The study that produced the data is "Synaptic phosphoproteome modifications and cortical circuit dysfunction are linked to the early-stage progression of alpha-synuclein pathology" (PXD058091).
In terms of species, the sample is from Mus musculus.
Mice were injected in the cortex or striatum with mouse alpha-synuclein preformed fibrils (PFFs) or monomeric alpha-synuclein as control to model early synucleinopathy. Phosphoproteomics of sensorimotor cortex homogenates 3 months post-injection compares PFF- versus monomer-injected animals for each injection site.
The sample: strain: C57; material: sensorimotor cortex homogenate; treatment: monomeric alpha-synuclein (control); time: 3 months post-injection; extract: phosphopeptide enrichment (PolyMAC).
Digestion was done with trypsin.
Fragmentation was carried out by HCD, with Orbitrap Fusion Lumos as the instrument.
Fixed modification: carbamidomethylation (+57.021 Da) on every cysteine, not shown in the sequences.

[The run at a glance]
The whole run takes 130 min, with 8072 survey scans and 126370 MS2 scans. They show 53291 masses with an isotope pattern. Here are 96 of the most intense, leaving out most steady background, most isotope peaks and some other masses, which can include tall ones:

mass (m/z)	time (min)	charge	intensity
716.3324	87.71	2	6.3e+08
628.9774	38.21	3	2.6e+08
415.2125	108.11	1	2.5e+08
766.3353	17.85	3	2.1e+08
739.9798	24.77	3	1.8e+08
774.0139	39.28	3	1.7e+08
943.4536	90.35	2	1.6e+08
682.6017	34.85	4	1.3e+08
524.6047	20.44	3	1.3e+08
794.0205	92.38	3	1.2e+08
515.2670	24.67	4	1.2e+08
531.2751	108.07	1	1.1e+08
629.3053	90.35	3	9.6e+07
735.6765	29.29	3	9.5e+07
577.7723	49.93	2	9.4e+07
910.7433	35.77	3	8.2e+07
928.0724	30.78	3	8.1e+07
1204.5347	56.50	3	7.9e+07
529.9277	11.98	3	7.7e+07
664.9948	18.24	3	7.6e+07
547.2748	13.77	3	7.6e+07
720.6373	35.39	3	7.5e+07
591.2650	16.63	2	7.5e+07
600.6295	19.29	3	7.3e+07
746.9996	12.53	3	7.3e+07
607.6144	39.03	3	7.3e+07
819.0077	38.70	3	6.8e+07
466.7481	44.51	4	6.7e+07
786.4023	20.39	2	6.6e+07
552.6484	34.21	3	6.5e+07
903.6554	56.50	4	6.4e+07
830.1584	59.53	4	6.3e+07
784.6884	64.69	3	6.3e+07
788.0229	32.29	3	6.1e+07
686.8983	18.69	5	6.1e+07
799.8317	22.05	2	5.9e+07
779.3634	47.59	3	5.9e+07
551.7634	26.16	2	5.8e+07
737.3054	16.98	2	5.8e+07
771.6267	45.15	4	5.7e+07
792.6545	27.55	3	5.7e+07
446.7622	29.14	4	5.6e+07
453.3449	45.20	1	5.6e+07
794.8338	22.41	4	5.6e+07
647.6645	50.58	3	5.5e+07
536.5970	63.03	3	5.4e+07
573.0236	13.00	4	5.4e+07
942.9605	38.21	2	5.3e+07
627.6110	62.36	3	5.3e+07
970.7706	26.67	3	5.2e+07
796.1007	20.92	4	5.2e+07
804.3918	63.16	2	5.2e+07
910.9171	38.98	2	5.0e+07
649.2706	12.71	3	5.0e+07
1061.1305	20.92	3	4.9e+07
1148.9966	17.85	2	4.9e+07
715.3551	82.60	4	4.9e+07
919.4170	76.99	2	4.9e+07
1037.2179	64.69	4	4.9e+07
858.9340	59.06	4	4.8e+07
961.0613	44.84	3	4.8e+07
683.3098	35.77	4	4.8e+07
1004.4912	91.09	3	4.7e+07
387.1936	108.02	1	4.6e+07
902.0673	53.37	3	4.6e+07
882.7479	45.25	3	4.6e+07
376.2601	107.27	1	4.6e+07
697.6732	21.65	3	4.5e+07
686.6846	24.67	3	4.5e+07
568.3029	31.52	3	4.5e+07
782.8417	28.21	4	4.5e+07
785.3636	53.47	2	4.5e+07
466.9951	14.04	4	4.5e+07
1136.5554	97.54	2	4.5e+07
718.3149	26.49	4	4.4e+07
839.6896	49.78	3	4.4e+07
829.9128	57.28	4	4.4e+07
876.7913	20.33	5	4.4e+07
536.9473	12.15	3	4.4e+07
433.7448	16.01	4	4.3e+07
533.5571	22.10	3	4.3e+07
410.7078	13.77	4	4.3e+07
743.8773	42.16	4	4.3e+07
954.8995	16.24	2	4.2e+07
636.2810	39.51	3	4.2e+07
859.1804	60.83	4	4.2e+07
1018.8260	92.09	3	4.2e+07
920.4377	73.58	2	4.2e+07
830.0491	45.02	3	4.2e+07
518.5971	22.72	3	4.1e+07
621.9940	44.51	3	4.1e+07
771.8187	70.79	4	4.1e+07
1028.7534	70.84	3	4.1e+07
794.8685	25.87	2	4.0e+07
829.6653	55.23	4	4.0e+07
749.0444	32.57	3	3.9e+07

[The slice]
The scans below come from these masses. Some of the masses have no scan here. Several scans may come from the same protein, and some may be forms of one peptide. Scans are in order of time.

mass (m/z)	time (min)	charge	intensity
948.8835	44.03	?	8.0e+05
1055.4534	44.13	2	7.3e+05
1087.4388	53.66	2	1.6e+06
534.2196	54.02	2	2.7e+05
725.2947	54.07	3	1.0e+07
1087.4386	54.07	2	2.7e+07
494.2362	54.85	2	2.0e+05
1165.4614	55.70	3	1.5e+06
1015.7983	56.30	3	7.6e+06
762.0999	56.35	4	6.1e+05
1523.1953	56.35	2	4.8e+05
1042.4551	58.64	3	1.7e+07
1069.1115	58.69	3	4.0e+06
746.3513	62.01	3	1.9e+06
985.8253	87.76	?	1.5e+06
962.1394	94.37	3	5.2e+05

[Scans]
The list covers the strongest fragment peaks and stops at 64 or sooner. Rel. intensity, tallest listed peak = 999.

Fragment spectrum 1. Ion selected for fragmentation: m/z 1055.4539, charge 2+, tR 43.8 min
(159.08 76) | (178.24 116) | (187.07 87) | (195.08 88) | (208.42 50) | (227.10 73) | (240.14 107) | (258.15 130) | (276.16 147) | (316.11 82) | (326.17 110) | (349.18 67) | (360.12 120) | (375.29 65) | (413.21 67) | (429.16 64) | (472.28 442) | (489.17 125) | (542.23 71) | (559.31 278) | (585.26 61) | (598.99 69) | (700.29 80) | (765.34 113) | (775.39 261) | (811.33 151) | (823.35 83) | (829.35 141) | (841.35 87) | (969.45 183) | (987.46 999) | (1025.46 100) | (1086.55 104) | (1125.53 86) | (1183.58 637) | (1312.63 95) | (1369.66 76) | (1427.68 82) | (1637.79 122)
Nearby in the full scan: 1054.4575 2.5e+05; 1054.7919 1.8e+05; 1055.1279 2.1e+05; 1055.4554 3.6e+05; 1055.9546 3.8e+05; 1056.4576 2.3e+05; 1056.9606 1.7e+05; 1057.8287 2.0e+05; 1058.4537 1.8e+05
Ion assignments:
* 276.16 = y(2) +EK
* 472.28 = y(4) +PV
* 559.31 = y(5) +S
* 775.39 = y(7) +SE
* 987.46 = y(9) +PD
* 1086.55 = y(10) +V
* 1183.58 = y(11) +P
* 1312.63 = y(12) +E
* 159.08 = b(2) +AS
* 258.15 = y(2)-H2O
* 969.45 = y(9)-H2O
* 585.26 = b(6)-H3PO4
* 700.29 = b(7)-H3PO4
* 829.35 = b(8)-H3PO4
* 1025.46 = b(10)-H3PO4
* 227.10 = internal-EP
* 326.17 = internal-EPV
* 360.12 = internal-PM(+15.99)D
* 489.17 = internal-PM(+15.99)DE
Top candidate: ASLS(+79.97)PM(+15.99)DEPVPDSESPVEK
Probability correct: 98%

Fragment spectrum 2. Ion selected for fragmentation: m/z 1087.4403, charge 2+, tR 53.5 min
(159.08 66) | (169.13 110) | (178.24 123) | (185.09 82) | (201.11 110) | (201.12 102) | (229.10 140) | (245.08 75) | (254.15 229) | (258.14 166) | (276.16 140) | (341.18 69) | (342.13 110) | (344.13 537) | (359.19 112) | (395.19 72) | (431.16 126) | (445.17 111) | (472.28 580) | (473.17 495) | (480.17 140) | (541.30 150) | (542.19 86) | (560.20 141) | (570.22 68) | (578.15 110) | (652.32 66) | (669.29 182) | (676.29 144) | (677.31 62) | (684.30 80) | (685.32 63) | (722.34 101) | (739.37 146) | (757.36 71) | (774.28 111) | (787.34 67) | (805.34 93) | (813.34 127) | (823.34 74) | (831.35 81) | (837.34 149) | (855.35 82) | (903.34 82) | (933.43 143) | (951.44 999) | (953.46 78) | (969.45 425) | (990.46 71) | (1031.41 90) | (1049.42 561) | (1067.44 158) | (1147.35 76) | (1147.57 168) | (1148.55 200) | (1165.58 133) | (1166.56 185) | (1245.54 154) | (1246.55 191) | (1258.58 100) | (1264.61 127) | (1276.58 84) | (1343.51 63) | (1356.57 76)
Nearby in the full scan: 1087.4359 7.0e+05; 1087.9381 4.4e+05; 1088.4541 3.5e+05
Compared with scan 1, this peptide measures about 63.97 Da heavier. The peaks in common include scan 1's b(2), y(2) and y(4).
Ion assignments:
* 276.16 = y(2) +EK
* 472.28 = y(4) +PV
* 855.35 = y(7) +SES(+79.97)
* 1067.44 = y(9) +PD
* 159.08 = b(2) +AS
* 258.14 = y(2)-H2O
* 541.30 = y(5)-H3PO4
* 837.34 = y(7)-H2O
* 969.45 = y(9)-H3PO4
* 1049.42 = y(9)-H2O
* 1165.58 = y(11)-H3PO4
* 1245.54 = y(11)-H2O
* 254.15 = b(3)-H2O
* 341.18 = b(4)-H3PO4
* 684.30 = b(7)-H3PO4
* 813.34 = b(8)-H3PO4
* 342.13 = internal-DEP
* 344.13 = internal-PMD
* 473.17 = internal-PMDE
* 669.29 = internal-PMDEPV
* 1246.55 = y(11)-H2O iso1
Top candidate: ASLS(+79.97)PMDEPVPDSES(+79.97)PVEK
Probability correct: 90%
Other contenders: ASLSPMDEPVPDS(+79.97)ES(+79.97)PVEK (5%)

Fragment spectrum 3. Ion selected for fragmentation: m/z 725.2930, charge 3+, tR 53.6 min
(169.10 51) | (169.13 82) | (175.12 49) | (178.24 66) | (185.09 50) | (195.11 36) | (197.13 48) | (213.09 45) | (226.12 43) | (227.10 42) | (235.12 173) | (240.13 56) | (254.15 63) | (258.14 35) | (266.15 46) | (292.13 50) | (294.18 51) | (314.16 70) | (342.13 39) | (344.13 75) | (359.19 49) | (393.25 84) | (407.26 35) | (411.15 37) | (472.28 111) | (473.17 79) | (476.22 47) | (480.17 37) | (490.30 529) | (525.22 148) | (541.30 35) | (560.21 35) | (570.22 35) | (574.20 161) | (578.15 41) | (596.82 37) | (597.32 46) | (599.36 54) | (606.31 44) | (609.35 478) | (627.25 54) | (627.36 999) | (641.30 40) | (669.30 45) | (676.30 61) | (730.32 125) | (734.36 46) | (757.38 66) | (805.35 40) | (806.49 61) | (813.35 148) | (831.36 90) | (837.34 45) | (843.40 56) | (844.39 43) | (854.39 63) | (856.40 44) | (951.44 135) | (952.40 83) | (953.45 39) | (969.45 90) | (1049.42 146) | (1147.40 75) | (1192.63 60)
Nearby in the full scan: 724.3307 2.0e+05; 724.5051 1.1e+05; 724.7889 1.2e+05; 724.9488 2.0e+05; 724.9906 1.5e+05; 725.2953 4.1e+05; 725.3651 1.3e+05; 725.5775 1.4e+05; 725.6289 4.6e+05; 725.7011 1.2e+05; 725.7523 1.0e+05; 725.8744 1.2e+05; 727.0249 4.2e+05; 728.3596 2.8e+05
Ion assignments:
* 472.28 = y(4)
* 1147.40 = y(9)
* 574.20 = y(9)(2+)
* 359.19 = b(4)
* 831.36 = b(8)
* 258.14 = y(2)-H2O
* 541.30 = y(5)-H3PO4
* 837.34 = y(7)-H3PO4
* 1049.42 = y(9)-H3PO4
* 525.22 = y(9)-H3PO4(2+)
* 254.15 = b(3)-H2O
Top candidate: ASLSPMDEPVPDS(+79.97)ES(+79.97)PVEK
Probability correct: 90%

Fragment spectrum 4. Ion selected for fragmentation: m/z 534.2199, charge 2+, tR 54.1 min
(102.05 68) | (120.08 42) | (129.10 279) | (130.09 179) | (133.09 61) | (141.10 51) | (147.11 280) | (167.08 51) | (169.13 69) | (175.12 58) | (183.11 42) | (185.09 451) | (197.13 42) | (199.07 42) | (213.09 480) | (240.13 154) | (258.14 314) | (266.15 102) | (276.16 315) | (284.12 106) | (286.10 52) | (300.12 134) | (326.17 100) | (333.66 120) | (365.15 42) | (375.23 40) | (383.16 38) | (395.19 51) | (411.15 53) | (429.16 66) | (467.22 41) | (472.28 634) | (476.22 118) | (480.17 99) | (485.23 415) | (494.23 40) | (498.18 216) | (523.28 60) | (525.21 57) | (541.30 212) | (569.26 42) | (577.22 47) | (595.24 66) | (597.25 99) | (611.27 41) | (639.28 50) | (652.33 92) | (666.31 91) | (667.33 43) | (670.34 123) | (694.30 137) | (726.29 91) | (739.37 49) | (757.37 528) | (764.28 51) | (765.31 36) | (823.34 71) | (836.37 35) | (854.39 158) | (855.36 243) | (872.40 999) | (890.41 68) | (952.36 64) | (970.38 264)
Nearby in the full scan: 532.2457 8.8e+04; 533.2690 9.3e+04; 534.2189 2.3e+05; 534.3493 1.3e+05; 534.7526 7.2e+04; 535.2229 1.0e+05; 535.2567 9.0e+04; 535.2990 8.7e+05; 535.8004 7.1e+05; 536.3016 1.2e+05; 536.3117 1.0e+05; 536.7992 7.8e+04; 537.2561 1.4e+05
Ion assignments:
* 147.11 = y(1) +K
* 276.16 = y(2) +E
* 375.23 = y(3) +V
* 472.28 = y(4) +P
* 639.28 = y(5) +S(+79.97)
* 970.38 = y(8) +DSE
* 213.09 = b(2) +PD
* 300.12 = b(3) +S
* 429.16 = b(4) +E
* 129.10 = y(1)-H2O
* 130.09 = y(1)-NH3
* 258.14 = y(2)-H2O
* 541.30 = y(5)-H3PO4
* 670.34 = y(6)-H3PO4
* 757.37 = y(7)-H3PO4
* 872.40 = y(8)-H3PO4
* 952.36 = y(8)-H2O
* 411.15 = b(4)-H2O
* 498.18 = b(5)-H3PO4
* 595.24 = b(6)-H3PO4
* 694.30 = b(7)-H3PO4
* 823.34 = b(8)-H3PO4
* 185.09 = a(2)
* 485.23 = prec-H3PO4(2+)
* 525.21 = prec-H2O(2+)
* 169.13 = internal-PV-CO
* 197.13 = internal-PV
* 326.17 = internal-PVE
* 102.05 = imm(E)
Top candidate: PDSES(+79.97)PVEK
Probability correct: 99%

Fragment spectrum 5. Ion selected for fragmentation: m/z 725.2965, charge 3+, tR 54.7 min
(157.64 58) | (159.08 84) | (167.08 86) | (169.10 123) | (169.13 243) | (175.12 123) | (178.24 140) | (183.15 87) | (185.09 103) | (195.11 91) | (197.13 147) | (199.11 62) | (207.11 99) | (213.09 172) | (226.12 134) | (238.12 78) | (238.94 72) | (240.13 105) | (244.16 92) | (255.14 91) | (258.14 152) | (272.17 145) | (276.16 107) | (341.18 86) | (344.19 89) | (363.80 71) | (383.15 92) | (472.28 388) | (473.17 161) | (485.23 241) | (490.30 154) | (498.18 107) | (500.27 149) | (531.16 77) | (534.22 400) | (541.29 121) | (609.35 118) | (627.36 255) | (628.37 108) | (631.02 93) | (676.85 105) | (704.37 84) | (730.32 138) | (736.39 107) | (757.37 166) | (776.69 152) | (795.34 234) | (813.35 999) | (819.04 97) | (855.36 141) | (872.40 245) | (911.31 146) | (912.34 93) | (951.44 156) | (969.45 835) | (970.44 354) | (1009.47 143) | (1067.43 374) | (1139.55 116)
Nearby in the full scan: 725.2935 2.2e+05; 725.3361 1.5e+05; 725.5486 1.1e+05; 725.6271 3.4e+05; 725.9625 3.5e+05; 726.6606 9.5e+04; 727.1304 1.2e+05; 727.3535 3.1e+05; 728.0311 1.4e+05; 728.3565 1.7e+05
Same neutral mass as scan 2, in a different charge state. Recurring here: that scan's b(2), y(2), y(4), y(7) and y(9).
Ion assignments:
* 276.16 = y(2) +EK
* 472.28 = y(4) +PV
* 855.36 = y(7) +SES(+79.97)
* 1067.43 = y(9) +PD
* 534.22 = y(9)(2+)
* 159.08 = b(2) +AS
* 911.31 = b(8)
* 258.14 = y(2)-H2O
* 541.29 = y(5)-H3PO4
* 757.37 = y(7)-H3PO4
* 872.40 = y(8)-H3PO4
* 969.45 = y(9)-H3PO4
* 485.23 = y(9)-H3PO4(2+)
* 341.18 = b(4)-H3PO4
* 813.35 = b(8)-H3PO4
* 1009.47 = b(10)-H3PO4
* 244.16 = a(3)
* 169.13 = internal-PV-CO
* 185.09 = internal-PD-CO
* 197.13 = internal-PV
* 213.09 = internal-PD
* 473.17 = internal-PMDE
Top candidate: ASLS(+79.97)PMDEPVPDSES(+79.97)PVEK
Probability correct: 95%

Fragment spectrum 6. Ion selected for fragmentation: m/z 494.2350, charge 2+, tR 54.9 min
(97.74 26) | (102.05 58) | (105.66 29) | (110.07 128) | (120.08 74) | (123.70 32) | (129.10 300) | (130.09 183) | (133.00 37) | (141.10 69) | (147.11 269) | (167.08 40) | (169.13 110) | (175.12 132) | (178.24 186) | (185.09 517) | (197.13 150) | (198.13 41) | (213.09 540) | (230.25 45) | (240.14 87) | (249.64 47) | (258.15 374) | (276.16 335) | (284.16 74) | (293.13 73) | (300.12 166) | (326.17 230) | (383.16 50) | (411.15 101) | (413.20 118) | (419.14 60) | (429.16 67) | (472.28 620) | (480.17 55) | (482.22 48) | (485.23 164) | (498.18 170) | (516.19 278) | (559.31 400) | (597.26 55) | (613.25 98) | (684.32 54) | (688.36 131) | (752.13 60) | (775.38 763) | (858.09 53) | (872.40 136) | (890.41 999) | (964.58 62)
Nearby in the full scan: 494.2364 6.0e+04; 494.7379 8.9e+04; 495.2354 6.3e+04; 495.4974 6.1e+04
Compared with scan 4, the neutral mass is about 79.97 Da lighter. The peaks in common include that scan's b(2), b(3), b(4), y(1), y(2) and y(4). Shifted by that mass: that scan's y(5) to 559.31, y(8) to 890.41.
Ion assignments:
* 147.11 = y(1) +K
* 276.16 = y(2) +E
* 472.28 = y(4) +PV
* 559.31 = y(5) +S
* 688.36 = y(6) +E
* 775.38 = y(7) +S
* 890.41 = y(8) +D
* 213.09 = b(2) +PD
* 300.12 = b(3) +S
* 429.16 = b(4) +E
* 516.19 = b(5) +S
* 613.25 = b(6) +P
* 129.10 = y(1)-H2O
* 130.09 = y(1)-NH3
* 258.15 = y(2)-H2O
* 872.40 = y(8)-H2O
* 411.15 = b(4)-H2O
* 498.18 = b(5)-H2O
* 185.09 = a(2)
* 485.23 = prec-H2O(2+)
* 169.13 = internal-PV-CO
* 197.13 = internal-PV
* 284.16 = internal-SPV
* 326.17 = internal-PVE
* 413.20 = internal-ESPV
* 419.14 = internal-DSES
* 102.05 = imm(E)
Top candidate: PDSESPVEK
Probability correct: 99%

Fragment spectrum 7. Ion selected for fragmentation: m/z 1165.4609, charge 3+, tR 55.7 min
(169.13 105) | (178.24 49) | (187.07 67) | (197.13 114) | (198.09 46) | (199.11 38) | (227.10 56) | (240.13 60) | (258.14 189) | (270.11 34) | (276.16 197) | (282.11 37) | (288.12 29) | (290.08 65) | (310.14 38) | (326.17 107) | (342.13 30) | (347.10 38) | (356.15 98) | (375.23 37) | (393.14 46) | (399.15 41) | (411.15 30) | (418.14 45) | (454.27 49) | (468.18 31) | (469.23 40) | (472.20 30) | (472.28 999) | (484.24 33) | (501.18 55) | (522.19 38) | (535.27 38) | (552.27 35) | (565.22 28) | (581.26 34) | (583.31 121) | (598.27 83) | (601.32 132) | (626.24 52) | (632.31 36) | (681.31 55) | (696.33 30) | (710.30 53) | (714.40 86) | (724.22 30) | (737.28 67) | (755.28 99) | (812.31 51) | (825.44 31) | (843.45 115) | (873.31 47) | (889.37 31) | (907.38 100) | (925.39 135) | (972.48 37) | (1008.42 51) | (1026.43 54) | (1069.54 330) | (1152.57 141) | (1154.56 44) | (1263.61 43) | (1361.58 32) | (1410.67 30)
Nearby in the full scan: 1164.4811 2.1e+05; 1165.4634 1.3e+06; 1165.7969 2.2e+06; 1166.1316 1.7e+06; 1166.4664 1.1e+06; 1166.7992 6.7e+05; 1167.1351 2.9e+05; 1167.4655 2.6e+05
Ion assignments:
* 276.16 = y(2) +EK
* 375.23 = y(3) +V
* 472.28 = y(4) +P
* 601.32 = y(5) +E
* 714.40 = y(6) +L
* 843.45 = y(7) +E
* 1069.54 = y(9) +PE
* 535.27 = y(9)(2+)
* 724.22 = b(7)
* 258.14 = y(2)-H2O
* 454.27 = y(4)-H2O
* 583.31 = y(5)-H2O
* 825.44 = y(7)-H2O
* 1152.57 = y(10)-H3PO4
* 1361.58 = y(11)-NH3
* 198.09 = b(3)-H2O
* 626.24 = b(7)-H3PO4
* 755.28 = b(8)-H3PO4
* 812.31 = b(9)-H3PO4
* 925.39 = b(10)-H3PO4
* 1026.43 = b(11)-H3PO4
* 169.13 = internal-PV-CO
* 187.07 = internal-EG
* 197.13 = internal-PV
* 199.11 = internal-PE-CO
* 227.10 = internal-PE
* 270.11 = internal-SAE-H2O
* 288.12 = internal-SAE
* 290.08 = internal-EC
* 326.17 = internal-EPV
* 342.13 = internal-PDE
* 347.10 = internal-GEC
* 356.15 = internal-PEE
* 399.15 = internal-PDEG
* 418.14 = internal-CEQ
* 469.23 = internal-PEEL
* 598.27 = internal-PEELE
Top candidate: GSAES(+79.97)PDEGITTTEGEGECEQT(+79.97)PEELEPVEK
Probability correct: 75%
Other contenders: GS(+79.97)AESPDEGITTTEGEGECEQT(+79.97)PEELEPVEK (15%)

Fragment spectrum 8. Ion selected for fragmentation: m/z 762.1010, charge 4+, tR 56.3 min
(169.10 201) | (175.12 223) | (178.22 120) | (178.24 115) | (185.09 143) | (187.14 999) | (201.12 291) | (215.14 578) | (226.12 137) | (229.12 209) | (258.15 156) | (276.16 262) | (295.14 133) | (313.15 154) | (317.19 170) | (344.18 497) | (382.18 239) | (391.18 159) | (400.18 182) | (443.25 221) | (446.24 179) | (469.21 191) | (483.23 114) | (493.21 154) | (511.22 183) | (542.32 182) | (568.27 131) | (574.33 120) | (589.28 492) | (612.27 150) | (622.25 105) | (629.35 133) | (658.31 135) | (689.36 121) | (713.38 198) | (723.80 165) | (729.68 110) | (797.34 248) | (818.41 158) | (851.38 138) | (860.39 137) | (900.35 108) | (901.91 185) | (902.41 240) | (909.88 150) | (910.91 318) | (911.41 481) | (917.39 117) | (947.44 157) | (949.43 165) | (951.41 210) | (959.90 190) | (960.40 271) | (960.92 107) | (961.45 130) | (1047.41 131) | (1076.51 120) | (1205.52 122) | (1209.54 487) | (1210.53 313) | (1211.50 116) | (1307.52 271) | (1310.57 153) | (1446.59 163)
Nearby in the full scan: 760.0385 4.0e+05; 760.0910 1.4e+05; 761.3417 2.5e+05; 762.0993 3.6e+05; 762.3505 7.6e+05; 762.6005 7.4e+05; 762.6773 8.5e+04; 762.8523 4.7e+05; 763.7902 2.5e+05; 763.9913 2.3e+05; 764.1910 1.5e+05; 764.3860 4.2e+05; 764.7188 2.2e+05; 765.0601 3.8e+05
Ion assignments:
* 276.16 = y(2) +EK
* 391.18 = y(3) +D
* 589.28 = y(5) +PT
* 295.14 = y(5)(2+)
* 1047.41 = y(8) +YQS(+79.97)
* 1307.52 = y(10) +PY
* 959.90 = y(17)(2+)
* 215.14 = b(2) +TL
* 344.18 = b(3) +E
* 443.25 = b(4) +V
* 542.32 = b(5) +V
* 629.35 = b(6) +S
* 258.15 = y(2)-H2O
* 658.31 = y(6)-H3PO4
* 949.43 = y(8)-H3PO4
* 1209.54 = y(10)-H3PO4
* 860.39 = y(16)-H3PO4(2+)
* 910.91 = y(17)-H3PO4(2+)
* 187.14 = a(2)
* 185.09 = internal-SP
* 201.12 = internal-VT
* 229.12 = internal-EV
* 313.15 = internal-PSQ
* 400.18 = internal-SPSQ
* 911.41 = y(17)-H3PO4(2+) iso1
* 960.40 = y(17)(2+) iso1
Top candidate: TLEVVSPSQSVTGSAGHTPYYQS(+79.97)PTDEK
Probability correct: 99%

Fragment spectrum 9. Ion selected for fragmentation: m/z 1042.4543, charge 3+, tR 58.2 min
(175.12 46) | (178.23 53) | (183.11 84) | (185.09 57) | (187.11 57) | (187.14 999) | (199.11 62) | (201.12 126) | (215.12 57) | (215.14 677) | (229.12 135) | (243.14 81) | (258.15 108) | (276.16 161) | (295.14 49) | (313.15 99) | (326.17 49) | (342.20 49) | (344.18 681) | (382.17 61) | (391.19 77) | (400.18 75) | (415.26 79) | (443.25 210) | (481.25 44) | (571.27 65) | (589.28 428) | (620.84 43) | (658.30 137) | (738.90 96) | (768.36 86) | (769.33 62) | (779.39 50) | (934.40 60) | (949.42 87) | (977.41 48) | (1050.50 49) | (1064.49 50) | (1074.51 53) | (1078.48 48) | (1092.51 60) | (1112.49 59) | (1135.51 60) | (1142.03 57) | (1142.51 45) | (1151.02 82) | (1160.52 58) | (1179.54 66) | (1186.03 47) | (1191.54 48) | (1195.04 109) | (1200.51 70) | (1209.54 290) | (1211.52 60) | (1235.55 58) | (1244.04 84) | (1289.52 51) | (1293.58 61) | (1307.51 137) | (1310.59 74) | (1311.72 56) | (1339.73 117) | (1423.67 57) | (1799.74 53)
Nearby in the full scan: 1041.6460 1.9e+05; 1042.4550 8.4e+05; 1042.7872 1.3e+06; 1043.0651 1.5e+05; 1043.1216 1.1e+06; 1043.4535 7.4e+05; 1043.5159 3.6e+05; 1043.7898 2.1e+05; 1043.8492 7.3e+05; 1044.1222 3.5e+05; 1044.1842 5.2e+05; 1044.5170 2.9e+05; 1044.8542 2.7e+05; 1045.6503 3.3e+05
Ion assignments:
* 276.16 = y(2) +EK
* 391.19 = y(3) +D
* 589.28 = y(5) +PT
* 295.14 = y(5)(2+)
* 1307.51 = y(10)
* 215.14 = b(2) +TL
* 344.18 = b(3) +E
* 443.25 = b(4) +V
* 258.15 = y(2)-H2O
* 571.27 = y(5)-H2O
* 658.30 = y(6)-H3PO4
* 949.42 = y(8)-H3PO4
* 1112.49 = y(9)-H3PO4
* 1209.54 = y(10)-H3PO4
* 1289.52 = y(10)-H2O
* 1310.59 = y(11)-H3PO4
* 1799.74 = y(16)-H2O
* 1200.51 = y(22)-NH3(2+)
* 326.17 = b(3)-H2O
* 187.14 = a(2)
* 415.26 = a(4)
* 183.11 = internal-VT-H2O
* 185.09 = internal-PS
* 187.11 = internal-SV
* 199.11 = internal-TP
* 201.12 = internal-VT
* 229.12 = internal-EV
* 243.14 = internal-LE
* 313.15 = internal-PSQ
* 342.20 = internal-LEV
* 400.18 = internal-PSQS
Top candidate: TLEVVS(+79.97)PSQSVTGSAGHTPYYQS(+79.97)PTDEK
Probability correct: 40%
Other contenders: TLEVVSPSQSVTGS(+79.97)AGHTPYYQS(+79.97)PTDEK (30%); TLEVVSPS(+79.97)QSVTGSAGHTPYYQS(+79.97)PTDEK (5%); TLEVVSPSQS(+79.97)VTGSAGHTPYYQS(+79.97)PTDEK (5%)

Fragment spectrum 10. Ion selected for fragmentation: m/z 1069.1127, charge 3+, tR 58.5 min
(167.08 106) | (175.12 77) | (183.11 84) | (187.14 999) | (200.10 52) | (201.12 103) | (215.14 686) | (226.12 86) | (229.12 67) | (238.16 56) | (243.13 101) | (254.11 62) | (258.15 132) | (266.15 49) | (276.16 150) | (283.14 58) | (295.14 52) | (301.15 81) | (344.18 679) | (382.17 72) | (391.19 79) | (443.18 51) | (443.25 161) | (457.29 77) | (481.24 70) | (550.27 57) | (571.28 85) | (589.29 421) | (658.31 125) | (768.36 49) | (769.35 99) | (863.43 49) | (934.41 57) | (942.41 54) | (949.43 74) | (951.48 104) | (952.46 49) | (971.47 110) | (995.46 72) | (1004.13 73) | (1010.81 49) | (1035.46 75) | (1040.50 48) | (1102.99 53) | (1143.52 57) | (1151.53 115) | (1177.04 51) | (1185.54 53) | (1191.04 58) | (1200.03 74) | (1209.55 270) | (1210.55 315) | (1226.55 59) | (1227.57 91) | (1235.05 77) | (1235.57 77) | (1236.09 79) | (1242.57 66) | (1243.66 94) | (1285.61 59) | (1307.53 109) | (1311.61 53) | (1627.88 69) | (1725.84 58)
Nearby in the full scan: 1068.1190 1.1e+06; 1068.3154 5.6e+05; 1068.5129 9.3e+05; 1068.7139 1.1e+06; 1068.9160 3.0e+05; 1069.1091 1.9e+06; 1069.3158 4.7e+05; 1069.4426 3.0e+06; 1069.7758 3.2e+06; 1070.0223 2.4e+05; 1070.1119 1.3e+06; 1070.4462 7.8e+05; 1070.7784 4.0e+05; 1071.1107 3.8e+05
Ion assignments:
* 276.16 = y(2) +EK
* 391.19 = y(3) +D
* 589.29 = y(5) +PT
* 1307.53 = y(10)
* 215.14 = b(2) +TL
* 344.18 = b(3) +E
* 443.25 = b(4) +V
* 258.15 = y(2)-H2O
* 571.28 = y(5)-H2O
* 658.31 = y(6)-H3PO4
* 949.43 = y(8)-H3PO4
* 1209.55 = y(10)-H3PO4
* 1200.03 = y(22)-H3PO4(2+)
* 187.14 = a(2)
* 183.11 = internal-VT-H2O
* 201.12 = internal-VT
* 229.12 = internal-EV
* 243.13 = internal-LE
* 1210.55 = y(10)-H3PO4 iso1
Top candidate: TLEVVS(+79.97)PSQSVTGSAGHT(+79.97)PYYQS(+79.97)PTDEK
Probability correct: 45%
Other contenders: TLEVVS(+79.97)PSQSVTGS(+79.97)AGHTPYYQS(+79.97)PTDEK (10%); TLEVVS(+79.97)PS(+79.97)QSVTGSAGHTPYYQS(+79.97)PTDEK (10%); TLEVVS(+79.97)PSQS(+79.97)VTGSAGHTPYYQS(+79.97)PTDEK (10%)

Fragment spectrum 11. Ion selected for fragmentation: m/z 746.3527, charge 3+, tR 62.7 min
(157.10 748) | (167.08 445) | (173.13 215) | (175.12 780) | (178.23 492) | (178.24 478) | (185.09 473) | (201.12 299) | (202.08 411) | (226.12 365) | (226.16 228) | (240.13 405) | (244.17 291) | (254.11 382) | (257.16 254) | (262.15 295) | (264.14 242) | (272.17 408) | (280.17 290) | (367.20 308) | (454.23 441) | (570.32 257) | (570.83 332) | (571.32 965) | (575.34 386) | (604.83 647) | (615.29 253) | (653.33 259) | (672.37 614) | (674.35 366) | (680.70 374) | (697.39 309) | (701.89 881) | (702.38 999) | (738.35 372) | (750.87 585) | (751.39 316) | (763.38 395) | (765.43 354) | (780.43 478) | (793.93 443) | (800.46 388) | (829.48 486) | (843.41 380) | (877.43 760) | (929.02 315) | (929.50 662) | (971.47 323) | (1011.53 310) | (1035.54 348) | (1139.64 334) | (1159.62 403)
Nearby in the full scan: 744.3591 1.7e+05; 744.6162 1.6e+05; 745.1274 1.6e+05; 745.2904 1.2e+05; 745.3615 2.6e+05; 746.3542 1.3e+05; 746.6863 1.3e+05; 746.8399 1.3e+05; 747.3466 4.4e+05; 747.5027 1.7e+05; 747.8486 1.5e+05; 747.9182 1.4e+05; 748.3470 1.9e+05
Ion assignments:
* 175.12 = y(1) +R
* 571.32 = y(5)
* 672.37 = y(6) +T
* 800.46 = y(7) +K
* 929.50 = y(8) +E
* 1139.64 = y(10) +PI
* 570.32 = y(10)(2+)
* 750.87 = y(13)(2+) +PPS(+79.97)
* 185.09 = b(2) +SP
* 604.83 = y(11)-H3PO4(2+)
* 701.89 = y(13)-H3PO4(2+)
* 793.93 = y(15)-H3PO4(2+)
* 877.43 = y(16)-H3PO4(2+)
* 167.08 = b(2)-H2O
* 254.11 = b(3)-H2O
* 367.20 = b(4)-H2O
* 454.23 = b(5)-H3PO4
* 157.10 = a(2)
* 173.13 = internal-SL-CO
* 201.12 = internal-SL
* 570.83 = y(10)(2+) iso1
Top candidate: SPSLS(+79.97)PSPPS(+79.97)PIEKTPLGER selected as M+1
Probability correct: 90%

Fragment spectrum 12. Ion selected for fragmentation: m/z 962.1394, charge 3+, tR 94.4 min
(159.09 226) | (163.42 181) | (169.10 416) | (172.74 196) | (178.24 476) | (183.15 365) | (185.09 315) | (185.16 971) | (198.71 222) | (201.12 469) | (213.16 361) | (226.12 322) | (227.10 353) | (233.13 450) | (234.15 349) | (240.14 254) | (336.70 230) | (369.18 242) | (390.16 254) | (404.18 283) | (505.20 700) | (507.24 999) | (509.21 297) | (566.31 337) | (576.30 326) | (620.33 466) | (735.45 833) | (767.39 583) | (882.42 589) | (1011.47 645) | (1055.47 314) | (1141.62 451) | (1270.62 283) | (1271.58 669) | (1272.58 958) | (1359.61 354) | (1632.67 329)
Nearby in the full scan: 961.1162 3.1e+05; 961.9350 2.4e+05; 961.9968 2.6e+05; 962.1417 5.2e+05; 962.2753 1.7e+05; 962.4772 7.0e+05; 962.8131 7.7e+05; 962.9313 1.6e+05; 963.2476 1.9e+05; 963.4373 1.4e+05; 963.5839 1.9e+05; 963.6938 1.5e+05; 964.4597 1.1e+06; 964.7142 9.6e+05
Ion assignments:
* 234.15 = y(2) +SK
* 507.24 = y(5) +SAD
* 620.33 = y(6) +L
* 767.39 = y(7) +F
* 882.42 = y(8) +D
* 1011.47 = y(9) +E
* 1271.58 = y(11) +PY
* 213.16 = b(2) +VL
* 735.45 = b(7)-H3PO4
* 185.16 = a(2)
* 185.09 = internal-SP
* 201.12 = internal-LS
* 390.16 = internal-PYE
* 505.20 = internal-PYED
* 1272.58 = y(11) iso1
Top candidate: VLSPLRS(+79.97)PPLLGSESPYEDFLSADSK
Probability correct: 45%
Other contenders: VLS(+79.97)PLRSPPLLGSESPYEDFLSADSK (40%)

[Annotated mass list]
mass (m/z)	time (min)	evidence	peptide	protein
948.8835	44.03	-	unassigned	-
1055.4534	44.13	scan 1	ASLS(+79.97)PM(+15.99)DEPVPDSESPVEK	Map1b
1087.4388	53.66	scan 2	ASLS(+79.97)PMDEPVPDSES(+79.97)PVEK (site uncertain)	Map1b
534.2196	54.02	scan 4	PDSES(+79.97)PVEK	Map1b
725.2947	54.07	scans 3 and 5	ASLS(+79.97)PMDEPVPDSES(+79.97)PVEK	Map1b
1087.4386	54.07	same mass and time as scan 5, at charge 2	ASLS(+79.97)PMDEPVPDSES(+79.97)PVEK	Map1b
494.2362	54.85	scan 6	PDSESPVEK	Map1b
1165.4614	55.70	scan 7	GSAES(+79.97)PDEGITTTEGEGECEQT(+79.97)PEELEPVEK (site uncertain)	Map1b
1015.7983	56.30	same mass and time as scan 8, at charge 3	TLEVVSPSQSVTGSAGHTPYYQS(+79.97)PTDEK	Map1b
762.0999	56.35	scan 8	TLEVVSPSQSVTGSAGHTPYYQS(+79.97)PTDEK	Map1b
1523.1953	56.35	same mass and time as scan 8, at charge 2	TLEVVSPSQSVTGSAGHTPYYQS(+79.97)PTDEK	Map1b
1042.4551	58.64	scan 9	TLEVVS(+79.97)PSQSVTGSAGHTPYYQS(+79.97)PTDEK (only a guess)	Map1b, if the peptide is right
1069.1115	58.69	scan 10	TLEVVS(+79.97)PSQSVTGSAGHT(+79.97)PYYQS(+79.97)PTDEK (only a guess)	Map1b, if the peptide is right
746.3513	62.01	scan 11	SPSLS(+79.97)PSPPS(+79.97)PIEKTPLGER selected as M+1	Map1b
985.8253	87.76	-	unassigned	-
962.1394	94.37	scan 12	VLSPLRS(+79.97)PPLLGSESPYEDFLSADSK (site uncertain)	Map1b

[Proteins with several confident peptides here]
- Scans 1, 2, 3, 4, 5, 6, 7, 8, 11 and 12: 6 peptides of Microtubule-associated protein 1B (Map1b, P14873). These scans cover residues 884-914, 1251-1270, 1312-1339 and 1370-1414 of its 2464 residues. Scans 9 and 10 may belong here too.